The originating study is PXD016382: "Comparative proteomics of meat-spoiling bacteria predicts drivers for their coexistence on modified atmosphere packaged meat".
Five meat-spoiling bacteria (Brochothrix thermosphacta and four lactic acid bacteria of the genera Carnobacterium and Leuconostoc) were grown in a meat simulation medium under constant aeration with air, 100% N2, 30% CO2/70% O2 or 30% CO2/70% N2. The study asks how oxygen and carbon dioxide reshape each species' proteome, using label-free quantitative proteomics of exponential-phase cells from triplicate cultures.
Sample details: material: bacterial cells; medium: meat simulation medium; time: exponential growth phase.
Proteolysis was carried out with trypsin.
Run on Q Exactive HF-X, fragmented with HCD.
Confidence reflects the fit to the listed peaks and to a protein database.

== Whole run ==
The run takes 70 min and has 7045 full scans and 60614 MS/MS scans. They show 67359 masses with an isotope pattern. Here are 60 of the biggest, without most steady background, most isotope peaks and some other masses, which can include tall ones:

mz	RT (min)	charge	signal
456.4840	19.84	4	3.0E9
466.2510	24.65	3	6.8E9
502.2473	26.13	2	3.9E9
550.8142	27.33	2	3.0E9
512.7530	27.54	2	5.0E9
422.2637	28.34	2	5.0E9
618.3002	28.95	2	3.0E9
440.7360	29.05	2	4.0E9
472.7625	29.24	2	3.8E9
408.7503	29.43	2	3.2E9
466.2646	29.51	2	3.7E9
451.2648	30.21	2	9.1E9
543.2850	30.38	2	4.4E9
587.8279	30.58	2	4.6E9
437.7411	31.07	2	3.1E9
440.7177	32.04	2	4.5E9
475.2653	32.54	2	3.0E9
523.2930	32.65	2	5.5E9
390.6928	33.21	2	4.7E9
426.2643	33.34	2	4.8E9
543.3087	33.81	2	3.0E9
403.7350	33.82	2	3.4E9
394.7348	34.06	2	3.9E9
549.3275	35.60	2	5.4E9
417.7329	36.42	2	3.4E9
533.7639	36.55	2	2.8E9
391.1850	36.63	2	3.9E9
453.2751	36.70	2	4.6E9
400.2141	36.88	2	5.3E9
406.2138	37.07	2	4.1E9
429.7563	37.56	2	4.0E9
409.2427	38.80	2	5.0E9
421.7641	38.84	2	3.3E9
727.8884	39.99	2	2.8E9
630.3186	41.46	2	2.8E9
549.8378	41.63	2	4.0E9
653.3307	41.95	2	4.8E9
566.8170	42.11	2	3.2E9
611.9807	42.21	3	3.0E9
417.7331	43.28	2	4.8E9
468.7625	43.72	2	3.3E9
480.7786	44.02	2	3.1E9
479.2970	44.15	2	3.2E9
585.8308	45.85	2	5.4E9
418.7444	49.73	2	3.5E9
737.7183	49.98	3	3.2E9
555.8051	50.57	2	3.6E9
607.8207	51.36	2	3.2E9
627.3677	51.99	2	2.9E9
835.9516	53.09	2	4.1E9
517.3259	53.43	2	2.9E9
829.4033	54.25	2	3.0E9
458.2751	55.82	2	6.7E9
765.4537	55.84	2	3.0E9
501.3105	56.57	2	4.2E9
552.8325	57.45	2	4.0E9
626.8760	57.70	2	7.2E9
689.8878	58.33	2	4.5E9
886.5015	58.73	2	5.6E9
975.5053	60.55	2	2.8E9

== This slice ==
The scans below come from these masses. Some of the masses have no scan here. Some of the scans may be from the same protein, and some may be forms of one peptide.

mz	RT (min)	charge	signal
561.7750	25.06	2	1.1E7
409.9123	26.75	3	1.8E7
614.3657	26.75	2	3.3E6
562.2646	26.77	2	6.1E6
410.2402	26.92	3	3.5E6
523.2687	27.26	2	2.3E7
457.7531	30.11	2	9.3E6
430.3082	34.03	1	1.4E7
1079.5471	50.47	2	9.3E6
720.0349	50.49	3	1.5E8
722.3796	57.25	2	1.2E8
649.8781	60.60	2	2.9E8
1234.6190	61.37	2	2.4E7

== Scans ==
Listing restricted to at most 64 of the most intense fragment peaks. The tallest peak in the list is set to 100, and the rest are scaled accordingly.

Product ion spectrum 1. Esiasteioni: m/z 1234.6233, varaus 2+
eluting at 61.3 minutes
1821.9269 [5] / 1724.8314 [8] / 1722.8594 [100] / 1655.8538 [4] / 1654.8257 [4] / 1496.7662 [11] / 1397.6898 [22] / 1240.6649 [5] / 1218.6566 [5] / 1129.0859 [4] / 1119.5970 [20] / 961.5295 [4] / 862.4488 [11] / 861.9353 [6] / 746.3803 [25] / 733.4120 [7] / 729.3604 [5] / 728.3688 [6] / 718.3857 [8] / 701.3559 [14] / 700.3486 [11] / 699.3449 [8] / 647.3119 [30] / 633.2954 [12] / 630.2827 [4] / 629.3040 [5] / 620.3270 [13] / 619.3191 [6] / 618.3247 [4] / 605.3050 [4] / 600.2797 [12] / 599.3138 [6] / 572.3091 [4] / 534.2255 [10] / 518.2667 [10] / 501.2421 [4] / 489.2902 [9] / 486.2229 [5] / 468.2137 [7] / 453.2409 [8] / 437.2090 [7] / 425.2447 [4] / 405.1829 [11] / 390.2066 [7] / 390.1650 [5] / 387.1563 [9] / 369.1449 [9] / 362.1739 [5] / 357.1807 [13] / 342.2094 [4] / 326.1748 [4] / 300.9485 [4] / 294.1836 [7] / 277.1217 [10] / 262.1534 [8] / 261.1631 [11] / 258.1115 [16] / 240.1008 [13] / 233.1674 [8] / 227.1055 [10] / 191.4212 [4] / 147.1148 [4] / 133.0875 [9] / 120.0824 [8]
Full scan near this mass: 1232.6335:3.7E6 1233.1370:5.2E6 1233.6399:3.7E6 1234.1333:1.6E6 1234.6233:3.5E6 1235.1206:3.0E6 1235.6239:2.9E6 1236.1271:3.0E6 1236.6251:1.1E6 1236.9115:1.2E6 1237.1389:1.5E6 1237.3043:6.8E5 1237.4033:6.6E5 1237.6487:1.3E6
Marked peaks:
120.0824	immonium F
227.1055	int(PE)
233.1674	a2
240.1008	int(EQ-H2O)
258.1115	int(EQ)
261.1631	b2
262.1534	y2
277.1217	int(FE)
326.1748	int(EVP)
342.2094	int(VEI)
357.1807	int(QEV)
369.1449	int(EQE-H2O)
387.1563	int(EQE)
390.2066	b3
405.1829	int(FEQ)
425.2447	int(VPEV)
486.2229	int(EQEV)
489.2902	y4
501.2421	b4-NH3
518.2667	b4
534.2255	int(FEQE)
619.3191	a5
620.3270	y5
629.3040	b5-H2O
630.2827	b5-NH3
647.3119	b5
699.3449	y12²⁺
718.3857	a6
728.3688	b6-H2O
729.3604	b6-NH3
733.4120	y6
746.3803	b6
861.9353	y15²⁺
862.4488	y7
961.5295	y8
1119.5970	y10
1397.6898	y12
1496.7662	y13
1722.8594	y15
1821.9269	y16
Proposed peptide: LFEQEVPEVYDGTVEIMNISR
Match probability: 99%
Source protein: Transcription termination/antitermination protein NusA (nusA, A0A9Q3SXR6)

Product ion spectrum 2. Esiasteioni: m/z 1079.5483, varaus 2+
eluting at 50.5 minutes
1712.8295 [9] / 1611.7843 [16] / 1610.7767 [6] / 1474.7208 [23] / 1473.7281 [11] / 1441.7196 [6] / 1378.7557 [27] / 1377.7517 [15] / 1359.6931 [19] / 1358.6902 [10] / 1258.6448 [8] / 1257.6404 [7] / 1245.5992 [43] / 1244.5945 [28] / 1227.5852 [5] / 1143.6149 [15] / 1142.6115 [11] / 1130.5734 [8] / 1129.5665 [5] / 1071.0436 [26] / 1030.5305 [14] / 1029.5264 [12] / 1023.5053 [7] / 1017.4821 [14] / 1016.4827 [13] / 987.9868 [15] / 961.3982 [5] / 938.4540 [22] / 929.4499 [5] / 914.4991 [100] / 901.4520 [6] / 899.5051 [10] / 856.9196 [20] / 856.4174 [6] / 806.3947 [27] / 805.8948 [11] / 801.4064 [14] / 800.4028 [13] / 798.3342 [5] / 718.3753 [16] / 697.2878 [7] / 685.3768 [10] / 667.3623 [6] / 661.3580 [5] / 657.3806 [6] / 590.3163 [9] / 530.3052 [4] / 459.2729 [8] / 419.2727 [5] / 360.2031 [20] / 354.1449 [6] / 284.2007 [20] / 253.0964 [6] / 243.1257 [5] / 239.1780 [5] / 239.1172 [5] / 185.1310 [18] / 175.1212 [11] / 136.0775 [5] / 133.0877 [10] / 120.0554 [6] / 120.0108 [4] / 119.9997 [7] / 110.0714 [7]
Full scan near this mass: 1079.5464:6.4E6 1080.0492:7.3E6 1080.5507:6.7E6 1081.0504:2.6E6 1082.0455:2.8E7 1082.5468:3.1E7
Marked peaks:
110.0714	immonium H
136.0775	immonium Y
175.1212	y1
185.1310	b2
239.1172	int(TH)
253.0964	int(HD)
284.2007	b3
354.1449	int(THD)
360.2031	y3
459.2729	y4
530.3052	b5-H2O
590.3163	y5
657.3806	a6
661.3580	y6
667.3623	b6-H2O
685.3768	b6
718.3753	y7
800.4028	b7
805.8948	y15²⁺
856.4174	y16²⁺
901.4520	b8
914.4991	y9
1016.4827	b9
1017.4821	b9 isotope
1029.5264	y10
1030.5305	y10 isotope
1071.0436	prec-NH3²⁺
1129.5665	b10
1142.6115	y11
1143.6149	y11 isotope
1244.5945	b11
1257.6404	y12
1258.6448	y12 isotope
1358.6902	y13
1473.7281	y14
1610.7767	y15
Proposed peptide: IAVYTHDTDLDPVGAMVGQR
Match probability: 99%
Source protein: Transcription termination/antitermination protein NusA (nusA, A0A9Q3SXR6)

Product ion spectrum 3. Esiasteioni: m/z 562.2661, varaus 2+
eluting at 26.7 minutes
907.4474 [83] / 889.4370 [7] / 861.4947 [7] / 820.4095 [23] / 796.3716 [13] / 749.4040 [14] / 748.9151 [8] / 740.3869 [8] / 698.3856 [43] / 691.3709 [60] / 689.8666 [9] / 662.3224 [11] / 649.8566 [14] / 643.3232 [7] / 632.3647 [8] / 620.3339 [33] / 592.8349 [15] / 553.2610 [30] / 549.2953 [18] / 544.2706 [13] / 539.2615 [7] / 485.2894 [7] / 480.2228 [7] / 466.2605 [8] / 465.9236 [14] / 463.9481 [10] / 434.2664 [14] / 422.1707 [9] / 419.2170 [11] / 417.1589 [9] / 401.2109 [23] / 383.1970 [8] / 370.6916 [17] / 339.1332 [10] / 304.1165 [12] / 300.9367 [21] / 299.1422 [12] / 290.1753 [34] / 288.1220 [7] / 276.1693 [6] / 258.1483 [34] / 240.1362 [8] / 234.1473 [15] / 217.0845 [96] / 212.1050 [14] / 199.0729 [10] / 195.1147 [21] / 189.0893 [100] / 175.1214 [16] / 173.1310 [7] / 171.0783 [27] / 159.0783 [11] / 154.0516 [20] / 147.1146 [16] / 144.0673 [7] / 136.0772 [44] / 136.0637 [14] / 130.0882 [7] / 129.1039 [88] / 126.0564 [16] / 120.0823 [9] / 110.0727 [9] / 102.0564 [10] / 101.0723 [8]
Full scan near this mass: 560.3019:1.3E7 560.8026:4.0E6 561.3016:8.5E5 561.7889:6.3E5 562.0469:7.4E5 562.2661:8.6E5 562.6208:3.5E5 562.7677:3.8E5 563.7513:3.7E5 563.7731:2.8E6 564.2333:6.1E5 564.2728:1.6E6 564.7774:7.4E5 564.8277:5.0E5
Marked peaks:
102.0564	immonium E
129.1039	y1-H2O
130.0882	y1-NH3
147.1146	y1
189.0893	a2
199.0729	b2-H2O
217.0845	b2
234.1473	y2
288.1220	int(SEA)
304.1165	b3
434.2664	y4
549.2953	y5
553.2610	prec-H2O²⁺
620.3339	y6
691.3709	y7
820.4095	y8
889.4370	y9-H2O
907.4474	y9
Proposed peptide: SESEAAN(deam)SLSK
Match probability: 99%
Source protein: Transcription termination/antitermination protein NusA (nusA, A0A9Q3SXR6)

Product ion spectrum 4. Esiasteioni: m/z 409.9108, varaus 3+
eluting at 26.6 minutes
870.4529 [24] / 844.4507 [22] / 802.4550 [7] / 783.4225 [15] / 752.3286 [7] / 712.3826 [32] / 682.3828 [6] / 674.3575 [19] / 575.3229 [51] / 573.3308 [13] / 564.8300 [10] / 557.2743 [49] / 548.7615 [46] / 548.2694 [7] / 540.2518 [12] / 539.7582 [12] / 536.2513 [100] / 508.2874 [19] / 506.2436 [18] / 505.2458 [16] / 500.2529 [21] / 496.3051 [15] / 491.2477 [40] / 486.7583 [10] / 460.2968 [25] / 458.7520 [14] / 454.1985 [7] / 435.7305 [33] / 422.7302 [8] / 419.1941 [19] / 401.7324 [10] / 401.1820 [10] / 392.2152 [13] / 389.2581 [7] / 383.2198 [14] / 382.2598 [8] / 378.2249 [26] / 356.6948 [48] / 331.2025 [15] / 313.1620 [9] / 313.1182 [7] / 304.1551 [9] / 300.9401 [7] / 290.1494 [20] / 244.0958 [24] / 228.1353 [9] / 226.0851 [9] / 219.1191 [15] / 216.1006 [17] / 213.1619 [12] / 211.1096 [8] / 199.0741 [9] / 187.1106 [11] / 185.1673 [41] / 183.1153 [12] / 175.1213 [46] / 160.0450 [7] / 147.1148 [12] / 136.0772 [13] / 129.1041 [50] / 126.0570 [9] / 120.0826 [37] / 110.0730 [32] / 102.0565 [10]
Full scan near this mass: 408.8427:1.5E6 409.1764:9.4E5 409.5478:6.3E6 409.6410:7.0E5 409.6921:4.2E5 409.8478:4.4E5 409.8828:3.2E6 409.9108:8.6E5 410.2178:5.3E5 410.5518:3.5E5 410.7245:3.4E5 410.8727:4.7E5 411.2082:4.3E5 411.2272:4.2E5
Marked peaks:
102.0565	immonium E
129.1041	y1-H2O
147.1148	y1
185.1673	a2
213.1619	b2
401.7324	y7²⁺
458.7520	y8²⁺
508.2874	y9²⁺
557.2743	y5-H2O
564.8300	y10²⁺
674.3575	y6
802.4550	y7
Proposed peptide: VLVNKVENNAK
Match probability: 99%
Source protein: Transcription termination/antitermination protein NusA (nusA, A0A9Q3SXR6)
Likely also present: INESAHDATLR/3 at m/z 409.55, with y1 175.1213, b2 228.1353, y3 389.2581, y4 460.2968, y5 575.3229, y6 712.3826, y7 783.4225, y8 870.4529

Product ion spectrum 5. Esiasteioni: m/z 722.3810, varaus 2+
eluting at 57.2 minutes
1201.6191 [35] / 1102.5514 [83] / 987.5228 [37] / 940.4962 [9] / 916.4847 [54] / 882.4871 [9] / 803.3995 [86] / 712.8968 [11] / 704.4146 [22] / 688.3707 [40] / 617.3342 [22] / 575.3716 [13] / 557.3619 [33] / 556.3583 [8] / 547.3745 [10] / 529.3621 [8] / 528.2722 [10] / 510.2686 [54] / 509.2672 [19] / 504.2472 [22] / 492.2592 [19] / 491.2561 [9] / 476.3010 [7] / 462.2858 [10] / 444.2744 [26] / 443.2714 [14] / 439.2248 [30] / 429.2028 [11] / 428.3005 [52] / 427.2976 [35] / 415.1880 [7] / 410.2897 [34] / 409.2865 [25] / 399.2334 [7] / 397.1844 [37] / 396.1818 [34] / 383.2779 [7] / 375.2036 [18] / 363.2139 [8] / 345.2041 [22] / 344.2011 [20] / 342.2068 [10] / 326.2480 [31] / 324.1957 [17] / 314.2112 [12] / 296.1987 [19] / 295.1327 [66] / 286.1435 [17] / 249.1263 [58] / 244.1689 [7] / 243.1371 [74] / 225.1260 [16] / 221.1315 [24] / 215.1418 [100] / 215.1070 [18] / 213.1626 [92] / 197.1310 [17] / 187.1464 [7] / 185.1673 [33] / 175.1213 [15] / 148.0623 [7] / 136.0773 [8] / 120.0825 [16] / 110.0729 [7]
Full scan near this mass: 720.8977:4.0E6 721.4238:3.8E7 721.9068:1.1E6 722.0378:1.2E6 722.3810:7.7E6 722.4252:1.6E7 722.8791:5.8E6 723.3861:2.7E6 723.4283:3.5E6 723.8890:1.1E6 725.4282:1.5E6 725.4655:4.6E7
Marked peaks:
175.1213	y1
185.1673	int(LV-CO)
213.1626	int(LV)
215.1070	int(VD)
215.1418	a2
225.1260	b2-H2O
243.1371	b2
286.1435	int(VDA)
314.2112	a3
324.1957	b3-H2O
342.2068	b3
375.2036	y3
415.1880	int(DALD)
429.2028	int(DALE)
439.2248	b4-H2O
504.2472	y4
528.2722	b5
617.3342	y5
688.3707	y6
803.3995	y7
916.4847	y8
987.5228	y9
1102.5514	y10
1201.6191	y11
Proposed peptide: ELVDALDALEAER
Match probability: 99%
Source protein: Transcription termination/antitermination protein NusA (nusA, A0A9Q3SXR6)

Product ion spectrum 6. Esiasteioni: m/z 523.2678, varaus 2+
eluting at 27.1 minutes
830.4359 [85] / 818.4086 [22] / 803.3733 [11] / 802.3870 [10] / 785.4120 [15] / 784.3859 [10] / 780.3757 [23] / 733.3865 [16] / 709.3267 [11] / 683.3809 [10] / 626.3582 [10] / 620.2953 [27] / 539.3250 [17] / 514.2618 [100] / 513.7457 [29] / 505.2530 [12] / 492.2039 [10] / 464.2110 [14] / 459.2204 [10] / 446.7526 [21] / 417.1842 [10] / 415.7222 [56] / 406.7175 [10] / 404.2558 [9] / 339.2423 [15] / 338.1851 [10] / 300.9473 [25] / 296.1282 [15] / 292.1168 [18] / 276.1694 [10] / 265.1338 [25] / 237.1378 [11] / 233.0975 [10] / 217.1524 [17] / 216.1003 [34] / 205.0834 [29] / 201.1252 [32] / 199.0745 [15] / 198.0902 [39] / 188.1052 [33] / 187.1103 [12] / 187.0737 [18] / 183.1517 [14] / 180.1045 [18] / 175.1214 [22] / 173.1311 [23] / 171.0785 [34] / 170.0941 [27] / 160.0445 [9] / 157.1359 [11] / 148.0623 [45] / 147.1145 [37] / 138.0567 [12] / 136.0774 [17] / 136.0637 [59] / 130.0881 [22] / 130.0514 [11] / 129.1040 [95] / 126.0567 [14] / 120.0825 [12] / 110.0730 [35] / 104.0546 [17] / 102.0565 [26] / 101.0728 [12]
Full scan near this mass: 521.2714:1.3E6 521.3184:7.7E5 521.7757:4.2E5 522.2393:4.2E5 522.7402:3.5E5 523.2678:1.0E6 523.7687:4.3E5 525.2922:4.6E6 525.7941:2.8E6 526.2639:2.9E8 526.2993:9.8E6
Marked peaks:
101.0728	a1
102.0565	immonium E
130.0514	y1-H2O
148.0623	y1
187.0737	y2-H2O
188.1052	a2
198.0902	b2-H2O
199.0745	b2-NH3
205.0834	y2
216.1003	b2
292.1168	y3
296.1282	b3-NH3
339.2423	int(PLK)
406.7175	y8-H2O²⁺
415.7222	y8²⁺
492.2039	y5
514.2618	prec-H2O²⁺
539.3250	int(PLKAE)
620.2953	y6
626.3582	int(PLKAES)
733.3865	y7
830.4359	y8
Proposed peptide: QSPLKAESGE
Match probability: 99%
Source protein: Transcription termination/antitermination protein NusA (nusA, A0A9Q3SXR6)

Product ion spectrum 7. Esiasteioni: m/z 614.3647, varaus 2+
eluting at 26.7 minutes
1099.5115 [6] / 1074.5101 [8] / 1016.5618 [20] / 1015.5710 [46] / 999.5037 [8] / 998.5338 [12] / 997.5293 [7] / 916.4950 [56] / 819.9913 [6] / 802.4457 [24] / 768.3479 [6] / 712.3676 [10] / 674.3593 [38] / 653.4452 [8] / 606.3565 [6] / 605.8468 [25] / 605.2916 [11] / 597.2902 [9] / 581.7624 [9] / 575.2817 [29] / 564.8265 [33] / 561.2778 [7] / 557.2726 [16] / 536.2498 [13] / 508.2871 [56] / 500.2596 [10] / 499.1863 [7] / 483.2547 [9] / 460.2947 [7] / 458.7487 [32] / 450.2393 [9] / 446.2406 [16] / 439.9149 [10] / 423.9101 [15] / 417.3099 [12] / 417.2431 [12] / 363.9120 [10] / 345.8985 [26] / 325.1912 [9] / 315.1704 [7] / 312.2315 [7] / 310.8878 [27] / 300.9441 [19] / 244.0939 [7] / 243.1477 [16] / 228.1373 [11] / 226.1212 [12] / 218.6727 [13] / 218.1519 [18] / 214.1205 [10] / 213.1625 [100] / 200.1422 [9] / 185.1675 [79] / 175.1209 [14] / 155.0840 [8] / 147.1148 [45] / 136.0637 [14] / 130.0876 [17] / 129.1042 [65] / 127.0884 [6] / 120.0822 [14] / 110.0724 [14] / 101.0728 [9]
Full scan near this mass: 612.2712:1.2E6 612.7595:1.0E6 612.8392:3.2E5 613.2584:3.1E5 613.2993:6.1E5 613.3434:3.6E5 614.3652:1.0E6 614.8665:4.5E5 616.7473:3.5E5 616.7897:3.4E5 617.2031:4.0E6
Same neutral mass as scan 4, in a different charge state and at about the same time. Shared peaks include scan 4's b2, y1, y6, y7, y8²⁺, y9²⁺ and y10²⁺.
Marked peaks:
129.1042	y1-H2O
130.0876	y1-NH3
147.1148	y1
185.1675	a2
200.1422	y2-H2O
213.1625	b2
214.1205	int(VN)
218.1519	y2
243.1477	int(NK)
244.0939	int(EN)
312.2315	b3
315.1704	y3-NH3
446.2406	y4
450.2393	y8-NH3²⁺
458.7487	y8²⁺
508.2871	y9²⁺
557.2726	y5-H2O
564.8265	y10²⁺
575.2817	y5
605.8468	prec-NH3²⁺
653.4452	b6
674.3593	y6
802.4457	y7
916.4950	y8
998.5338	y9-NH3
1015.5710	y9
Proposed peptide: VLVNKVENNAK
Match probability: 99%
Source protein: Transcription termination/antitermination protein NusA (nusA, A0A9Q3SXR6)

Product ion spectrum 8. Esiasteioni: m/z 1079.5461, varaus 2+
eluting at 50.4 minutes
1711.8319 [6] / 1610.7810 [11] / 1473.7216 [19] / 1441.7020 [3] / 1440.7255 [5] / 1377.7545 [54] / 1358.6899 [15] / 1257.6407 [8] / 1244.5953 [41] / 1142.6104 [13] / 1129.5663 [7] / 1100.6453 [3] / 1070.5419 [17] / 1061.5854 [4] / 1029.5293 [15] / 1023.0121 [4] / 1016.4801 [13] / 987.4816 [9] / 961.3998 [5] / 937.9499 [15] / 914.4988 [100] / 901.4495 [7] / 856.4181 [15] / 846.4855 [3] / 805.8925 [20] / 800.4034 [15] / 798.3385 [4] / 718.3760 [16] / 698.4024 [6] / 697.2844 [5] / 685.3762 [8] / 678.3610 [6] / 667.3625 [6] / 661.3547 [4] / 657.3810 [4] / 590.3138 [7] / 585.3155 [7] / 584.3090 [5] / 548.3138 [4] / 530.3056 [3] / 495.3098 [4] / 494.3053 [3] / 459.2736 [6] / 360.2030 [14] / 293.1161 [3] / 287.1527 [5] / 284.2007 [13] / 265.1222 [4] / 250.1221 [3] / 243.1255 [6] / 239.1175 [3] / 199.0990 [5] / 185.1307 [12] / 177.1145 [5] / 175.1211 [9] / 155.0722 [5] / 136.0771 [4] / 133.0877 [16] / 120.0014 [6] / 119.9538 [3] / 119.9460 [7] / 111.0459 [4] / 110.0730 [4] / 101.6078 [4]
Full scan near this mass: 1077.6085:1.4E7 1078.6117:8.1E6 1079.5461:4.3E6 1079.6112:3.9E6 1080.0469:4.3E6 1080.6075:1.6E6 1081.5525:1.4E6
Same precursor as scan 2 and at about the same time. Shared peaks include that scan's y10, y11, y12, y13, y14, y15, y15²⁺ and y16²⁺.
Marked peaks:
110.0730	immonium H
136.0771	immonium Y
175.1211	y1
185.1307	b2
239.1175	int(TH)
265.1222	int(YT)
284.2007	b3
360.2030	y3
459.2736	y4
530.3056	b5-H2O
548.3138	b5
590.3138	y5
657.3810	a6
661.3547	y6
667.3625	b6-H2O
685.3762	b6
718.3760	y7
800.4034	b7
805.8925	y15²⁺
856.4181	y16²⁺
901.4495	b8
914.4988	y9
937.9499	y17²⁺
987.4816	y18²⁺
1016.4801	b9
1023.0121	y19²⁺
1029.5293	y10
1070.5419	prec-H2O²⁺
1129.5663	b10
1142.6104	y11
1244.5953	b11
1257.6407	y12
1358.6899	y13
1440.7255	b13
1473.7216	y14
1610.7810	y15
1711.8319	y16
Proposed peptide: IAVYTHDTDLDPVGAMVGQR
Match probability: 99%
Source protein: Transcription termination/antitermination protein NusA (nusA, A0A9Q3SXR6)

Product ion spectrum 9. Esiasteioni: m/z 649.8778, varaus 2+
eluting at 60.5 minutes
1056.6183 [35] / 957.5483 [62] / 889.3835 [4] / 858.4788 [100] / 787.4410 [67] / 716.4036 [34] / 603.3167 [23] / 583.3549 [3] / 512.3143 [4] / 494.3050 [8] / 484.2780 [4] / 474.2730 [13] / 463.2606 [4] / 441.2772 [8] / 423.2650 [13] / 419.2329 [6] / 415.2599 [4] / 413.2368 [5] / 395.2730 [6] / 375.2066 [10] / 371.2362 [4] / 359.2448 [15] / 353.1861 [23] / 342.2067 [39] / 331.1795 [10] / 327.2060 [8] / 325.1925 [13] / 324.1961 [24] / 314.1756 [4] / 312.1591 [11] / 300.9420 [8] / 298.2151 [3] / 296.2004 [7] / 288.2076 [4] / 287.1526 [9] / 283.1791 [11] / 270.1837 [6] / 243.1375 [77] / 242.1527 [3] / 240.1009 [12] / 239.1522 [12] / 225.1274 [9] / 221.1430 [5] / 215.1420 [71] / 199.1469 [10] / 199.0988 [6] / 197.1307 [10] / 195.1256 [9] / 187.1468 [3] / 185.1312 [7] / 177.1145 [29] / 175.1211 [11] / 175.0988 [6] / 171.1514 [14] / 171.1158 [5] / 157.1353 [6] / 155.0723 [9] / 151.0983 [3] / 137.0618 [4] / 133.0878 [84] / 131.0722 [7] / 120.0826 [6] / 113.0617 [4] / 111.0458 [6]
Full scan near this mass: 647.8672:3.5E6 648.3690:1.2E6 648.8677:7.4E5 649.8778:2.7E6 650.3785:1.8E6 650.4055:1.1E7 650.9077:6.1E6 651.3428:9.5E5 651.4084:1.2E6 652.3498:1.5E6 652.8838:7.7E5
Marked peaks:
157.1353	int(AL-CO)
171.1158	int(VA)
171.1514	int(VV-CO)
175.1211	y1
185.1312	int(AL)
199.1469	int(VV)
215.1420	a2
225.1274	b2-H2O
242.1527	int(VAA)
243.1375	b2
270.1837	int(VVA)
288.2076	y2
314.1756	int(ALE)
324.1961	b3-H2O
342.2067	b3
359.2448	y3
423.2650	b4-H2O
441.2772	b4
474.2730	y4
494.3050	b5-H2O
512.3143	b5
583.3549	b6
603.3167	y5
716.4036	y6
787.4410	y7
858.4788	y8
957.5483	y9
1056.6183	y10
Proposed peptide: EIVVAALEDALR
Match probability: 99%
Source protein: Transcription termination/antitermination protein NusA (nusA, A0A9Q3SXR6)

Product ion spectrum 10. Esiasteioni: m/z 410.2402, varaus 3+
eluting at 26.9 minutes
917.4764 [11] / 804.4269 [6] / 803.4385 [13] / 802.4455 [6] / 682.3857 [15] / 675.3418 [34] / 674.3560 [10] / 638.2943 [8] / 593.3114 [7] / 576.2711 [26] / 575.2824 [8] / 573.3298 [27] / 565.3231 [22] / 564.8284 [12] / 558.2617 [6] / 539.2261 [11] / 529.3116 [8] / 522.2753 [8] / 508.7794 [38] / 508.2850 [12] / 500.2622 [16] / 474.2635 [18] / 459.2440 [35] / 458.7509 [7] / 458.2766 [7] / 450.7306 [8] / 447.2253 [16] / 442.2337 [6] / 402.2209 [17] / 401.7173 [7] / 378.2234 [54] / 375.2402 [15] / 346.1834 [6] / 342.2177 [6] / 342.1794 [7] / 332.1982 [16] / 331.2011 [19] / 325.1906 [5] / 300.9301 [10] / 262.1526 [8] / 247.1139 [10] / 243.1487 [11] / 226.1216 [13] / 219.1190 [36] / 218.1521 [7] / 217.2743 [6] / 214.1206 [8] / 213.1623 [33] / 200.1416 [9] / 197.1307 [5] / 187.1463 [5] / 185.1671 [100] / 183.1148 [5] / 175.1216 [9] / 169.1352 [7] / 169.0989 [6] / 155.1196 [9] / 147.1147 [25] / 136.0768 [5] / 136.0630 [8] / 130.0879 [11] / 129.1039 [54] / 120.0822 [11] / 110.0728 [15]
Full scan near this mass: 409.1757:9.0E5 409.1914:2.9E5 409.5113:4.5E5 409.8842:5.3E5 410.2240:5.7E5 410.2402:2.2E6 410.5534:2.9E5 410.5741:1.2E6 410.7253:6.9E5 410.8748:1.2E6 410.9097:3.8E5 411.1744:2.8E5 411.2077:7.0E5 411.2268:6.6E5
Relative to scan 7, the neutral mass is about 0.98 Da heavier. The peaks in common include that scan's b2, y1 and y2. Shifted by that mass: scan 7's y4 to 447.2253, y5 to 576.2711, y6 to 675.3418, y7 to 803.4385, y8 to 917.4764.
Marked peaks:
129.1039	y1-H2O
130.0879	y1-NH3
147.1147	y1
185.1671	a2
200.1416	y2-H2O
213.1623	b2
214.1206	int(VN)
218.1521	y2
243.1487	int(NK)
332.1982	y3
342.2177	int(VNK)
402.2209	y7²⁺
447.2253	y4
450.7306	y8-NH3²⁺
459.2440	y8²⁺
500.2622	y9-NH3²⁺
508.7794	y9²⁺
558.2617	y5-H2O
565.3231	y10²⁺
576.2711	y5
675.3418	y6
803.4385	y7
917.4764	y8
Proposed peptide: VLVNKVEN(deam)NAK
Match probability: 90%
Other contenders: VLVNKVENN(deam)AK [5%]
Too few site-determining ions to place the modification firmly.
Source protein: Transcription termination/antitermination protein NusA (nusA, A0A9Q3SXR6)

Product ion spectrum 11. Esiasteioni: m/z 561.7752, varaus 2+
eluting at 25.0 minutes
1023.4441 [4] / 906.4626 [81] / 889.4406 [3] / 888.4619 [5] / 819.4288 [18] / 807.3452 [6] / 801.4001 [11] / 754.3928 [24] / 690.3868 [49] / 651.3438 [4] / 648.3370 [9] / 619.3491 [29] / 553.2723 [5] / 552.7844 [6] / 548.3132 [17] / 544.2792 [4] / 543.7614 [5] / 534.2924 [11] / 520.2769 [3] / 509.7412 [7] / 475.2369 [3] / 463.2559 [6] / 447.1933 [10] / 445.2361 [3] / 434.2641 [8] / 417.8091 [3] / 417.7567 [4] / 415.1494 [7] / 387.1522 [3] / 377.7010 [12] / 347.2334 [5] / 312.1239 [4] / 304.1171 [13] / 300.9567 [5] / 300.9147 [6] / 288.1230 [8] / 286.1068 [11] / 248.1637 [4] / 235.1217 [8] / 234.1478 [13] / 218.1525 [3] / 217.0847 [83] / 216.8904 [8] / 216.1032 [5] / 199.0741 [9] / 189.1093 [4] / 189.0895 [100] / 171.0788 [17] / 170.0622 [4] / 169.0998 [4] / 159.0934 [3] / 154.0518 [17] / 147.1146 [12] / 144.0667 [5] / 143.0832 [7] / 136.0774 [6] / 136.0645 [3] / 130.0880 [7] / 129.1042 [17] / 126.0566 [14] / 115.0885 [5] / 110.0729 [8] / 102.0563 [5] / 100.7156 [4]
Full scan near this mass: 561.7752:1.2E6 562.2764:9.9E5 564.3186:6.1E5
Compared with scan 3, the neutral mass is about 0.98 Da lighter. Shared peaks include scan 3's b2, b3, y1, y2 and y4. Shifted by that mass: scan 3's y5 to 548.3132, y6 to 619.3491, y7 to 690.3868, y8 to 819.4288, y9 to 906.4626.
Marked peaks:
102.0563	immonium E
115.0885	int(AA-CO)
129.1042	y1-H2O
130.0880	y1-NH3
143.0832	int(AA)
147.1146	y1
189.0895	a2
199.0741	b2-H2O
217.0847	b2
234.1478	y2
286.1068	b3-H2O
288.1230	int(SEA)
304.1171	b3
347.2334	y3
415.1494	b4-H2O
434.2641	y4
509.7412	y10-NH3²⁺
548.3132	y5
619.3491	y6
690.3868	y7
819.4288	y8
888.4619	y9-H2O
889.4406	y9-NH3
906.4626	y9
Proposed peptide: SESEAANSLSK
Match probability: 99%
Source protein: Transcription termination/antitermination protein NusA (nusA, A0A9Q3SXR6)

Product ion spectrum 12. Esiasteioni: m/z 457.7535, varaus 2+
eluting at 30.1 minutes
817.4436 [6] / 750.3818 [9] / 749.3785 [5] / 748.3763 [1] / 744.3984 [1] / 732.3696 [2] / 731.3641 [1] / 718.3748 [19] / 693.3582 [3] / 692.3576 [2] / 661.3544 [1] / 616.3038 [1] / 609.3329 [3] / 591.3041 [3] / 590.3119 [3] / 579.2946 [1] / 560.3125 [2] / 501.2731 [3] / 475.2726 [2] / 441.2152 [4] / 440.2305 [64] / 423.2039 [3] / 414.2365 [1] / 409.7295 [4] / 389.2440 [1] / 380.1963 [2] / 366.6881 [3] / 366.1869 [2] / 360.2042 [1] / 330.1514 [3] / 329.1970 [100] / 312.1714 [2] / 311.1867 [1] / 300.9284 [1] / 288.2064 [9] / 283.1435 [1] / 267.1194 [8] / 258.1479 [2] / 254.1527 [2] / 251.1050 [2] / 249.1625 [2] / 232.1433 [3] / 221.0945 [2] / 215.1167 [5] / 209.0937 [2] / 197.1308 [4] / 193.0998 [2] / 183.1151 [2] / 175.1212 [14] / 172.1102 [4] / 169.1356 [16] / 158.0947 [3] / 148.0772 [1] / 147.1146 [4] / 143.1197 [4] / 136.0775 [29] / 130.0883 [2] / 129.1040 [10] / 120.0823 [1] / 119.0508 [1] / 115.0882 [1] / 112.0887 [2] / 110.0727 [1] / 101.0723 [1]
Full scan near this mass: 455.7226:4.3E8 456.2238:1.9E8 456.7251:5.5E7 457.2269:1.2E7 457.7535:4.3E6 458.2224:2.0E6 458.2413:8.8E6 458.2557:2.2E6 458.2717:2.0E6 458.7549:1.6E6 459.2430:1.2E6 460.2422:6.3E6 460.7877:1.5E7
Against scan 8, the neutral mass is about 1243.59 Da lighter. Recurring here: scan 8's y1, y3, y5, y6 and y7.
Marked peaks:
101.0723	immonium Q
112.0887	immonium R-NH3
158.0947	y1-NH3
169.1356	a2
175.1212	y1
197.1308	b2
254.1527	b3
360.2042	y3
590.3119	y5
661.3544	y6
718.3748	y7
817.4436	y8
Proposed peptide: PVGAMVGQR
Match probability: 99%
Source protein: Transcription termination/antitermination protein NusA (nusA, A0A9Q3SXR6)

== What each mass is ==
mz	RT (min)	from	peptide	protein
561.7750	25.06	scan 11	SESEAANSLSK	nusA
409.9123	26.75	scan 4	VLVNKVENNAK	nusA
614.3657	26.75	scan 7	VLVNKVENNAK	nusA
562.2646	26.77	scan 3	SESEAAN(deam)SLSK	nusA
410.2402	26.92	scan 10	VLVNKVEN(deam)NAK (site uncertain)	nusA
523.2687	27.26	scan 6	QSPLKAESGE	nusA
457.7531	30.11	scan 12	PVGAMVGQR	nusA
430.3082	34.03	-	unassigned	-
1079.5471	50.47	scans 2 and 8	IAVYTHDTDLDPVGAMVGQR	nusA
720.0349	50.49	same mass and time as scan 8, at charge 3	IAVYTHDTDLDPVGAMVGQR	nusA
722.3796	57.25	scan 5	ELVDALDALEAER	nusA
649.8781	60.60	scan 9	EIVVAALEDALR	nusA
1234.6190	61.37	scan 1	LFEQEVPEVYDGTVEIMNISR	nusA

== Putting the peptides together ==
- Scans 1, 2, 3, 4, 5, 6, 7, 8, 9, 10, 11 and 12: 8 peptides of Transcription termination/antitermination protein NusA (nusA, A0A9Q3SXR6). These scans cover residues 4-16, 21-32, 183-193, 210-230, 238-257 and 343-363 of its 363 residues.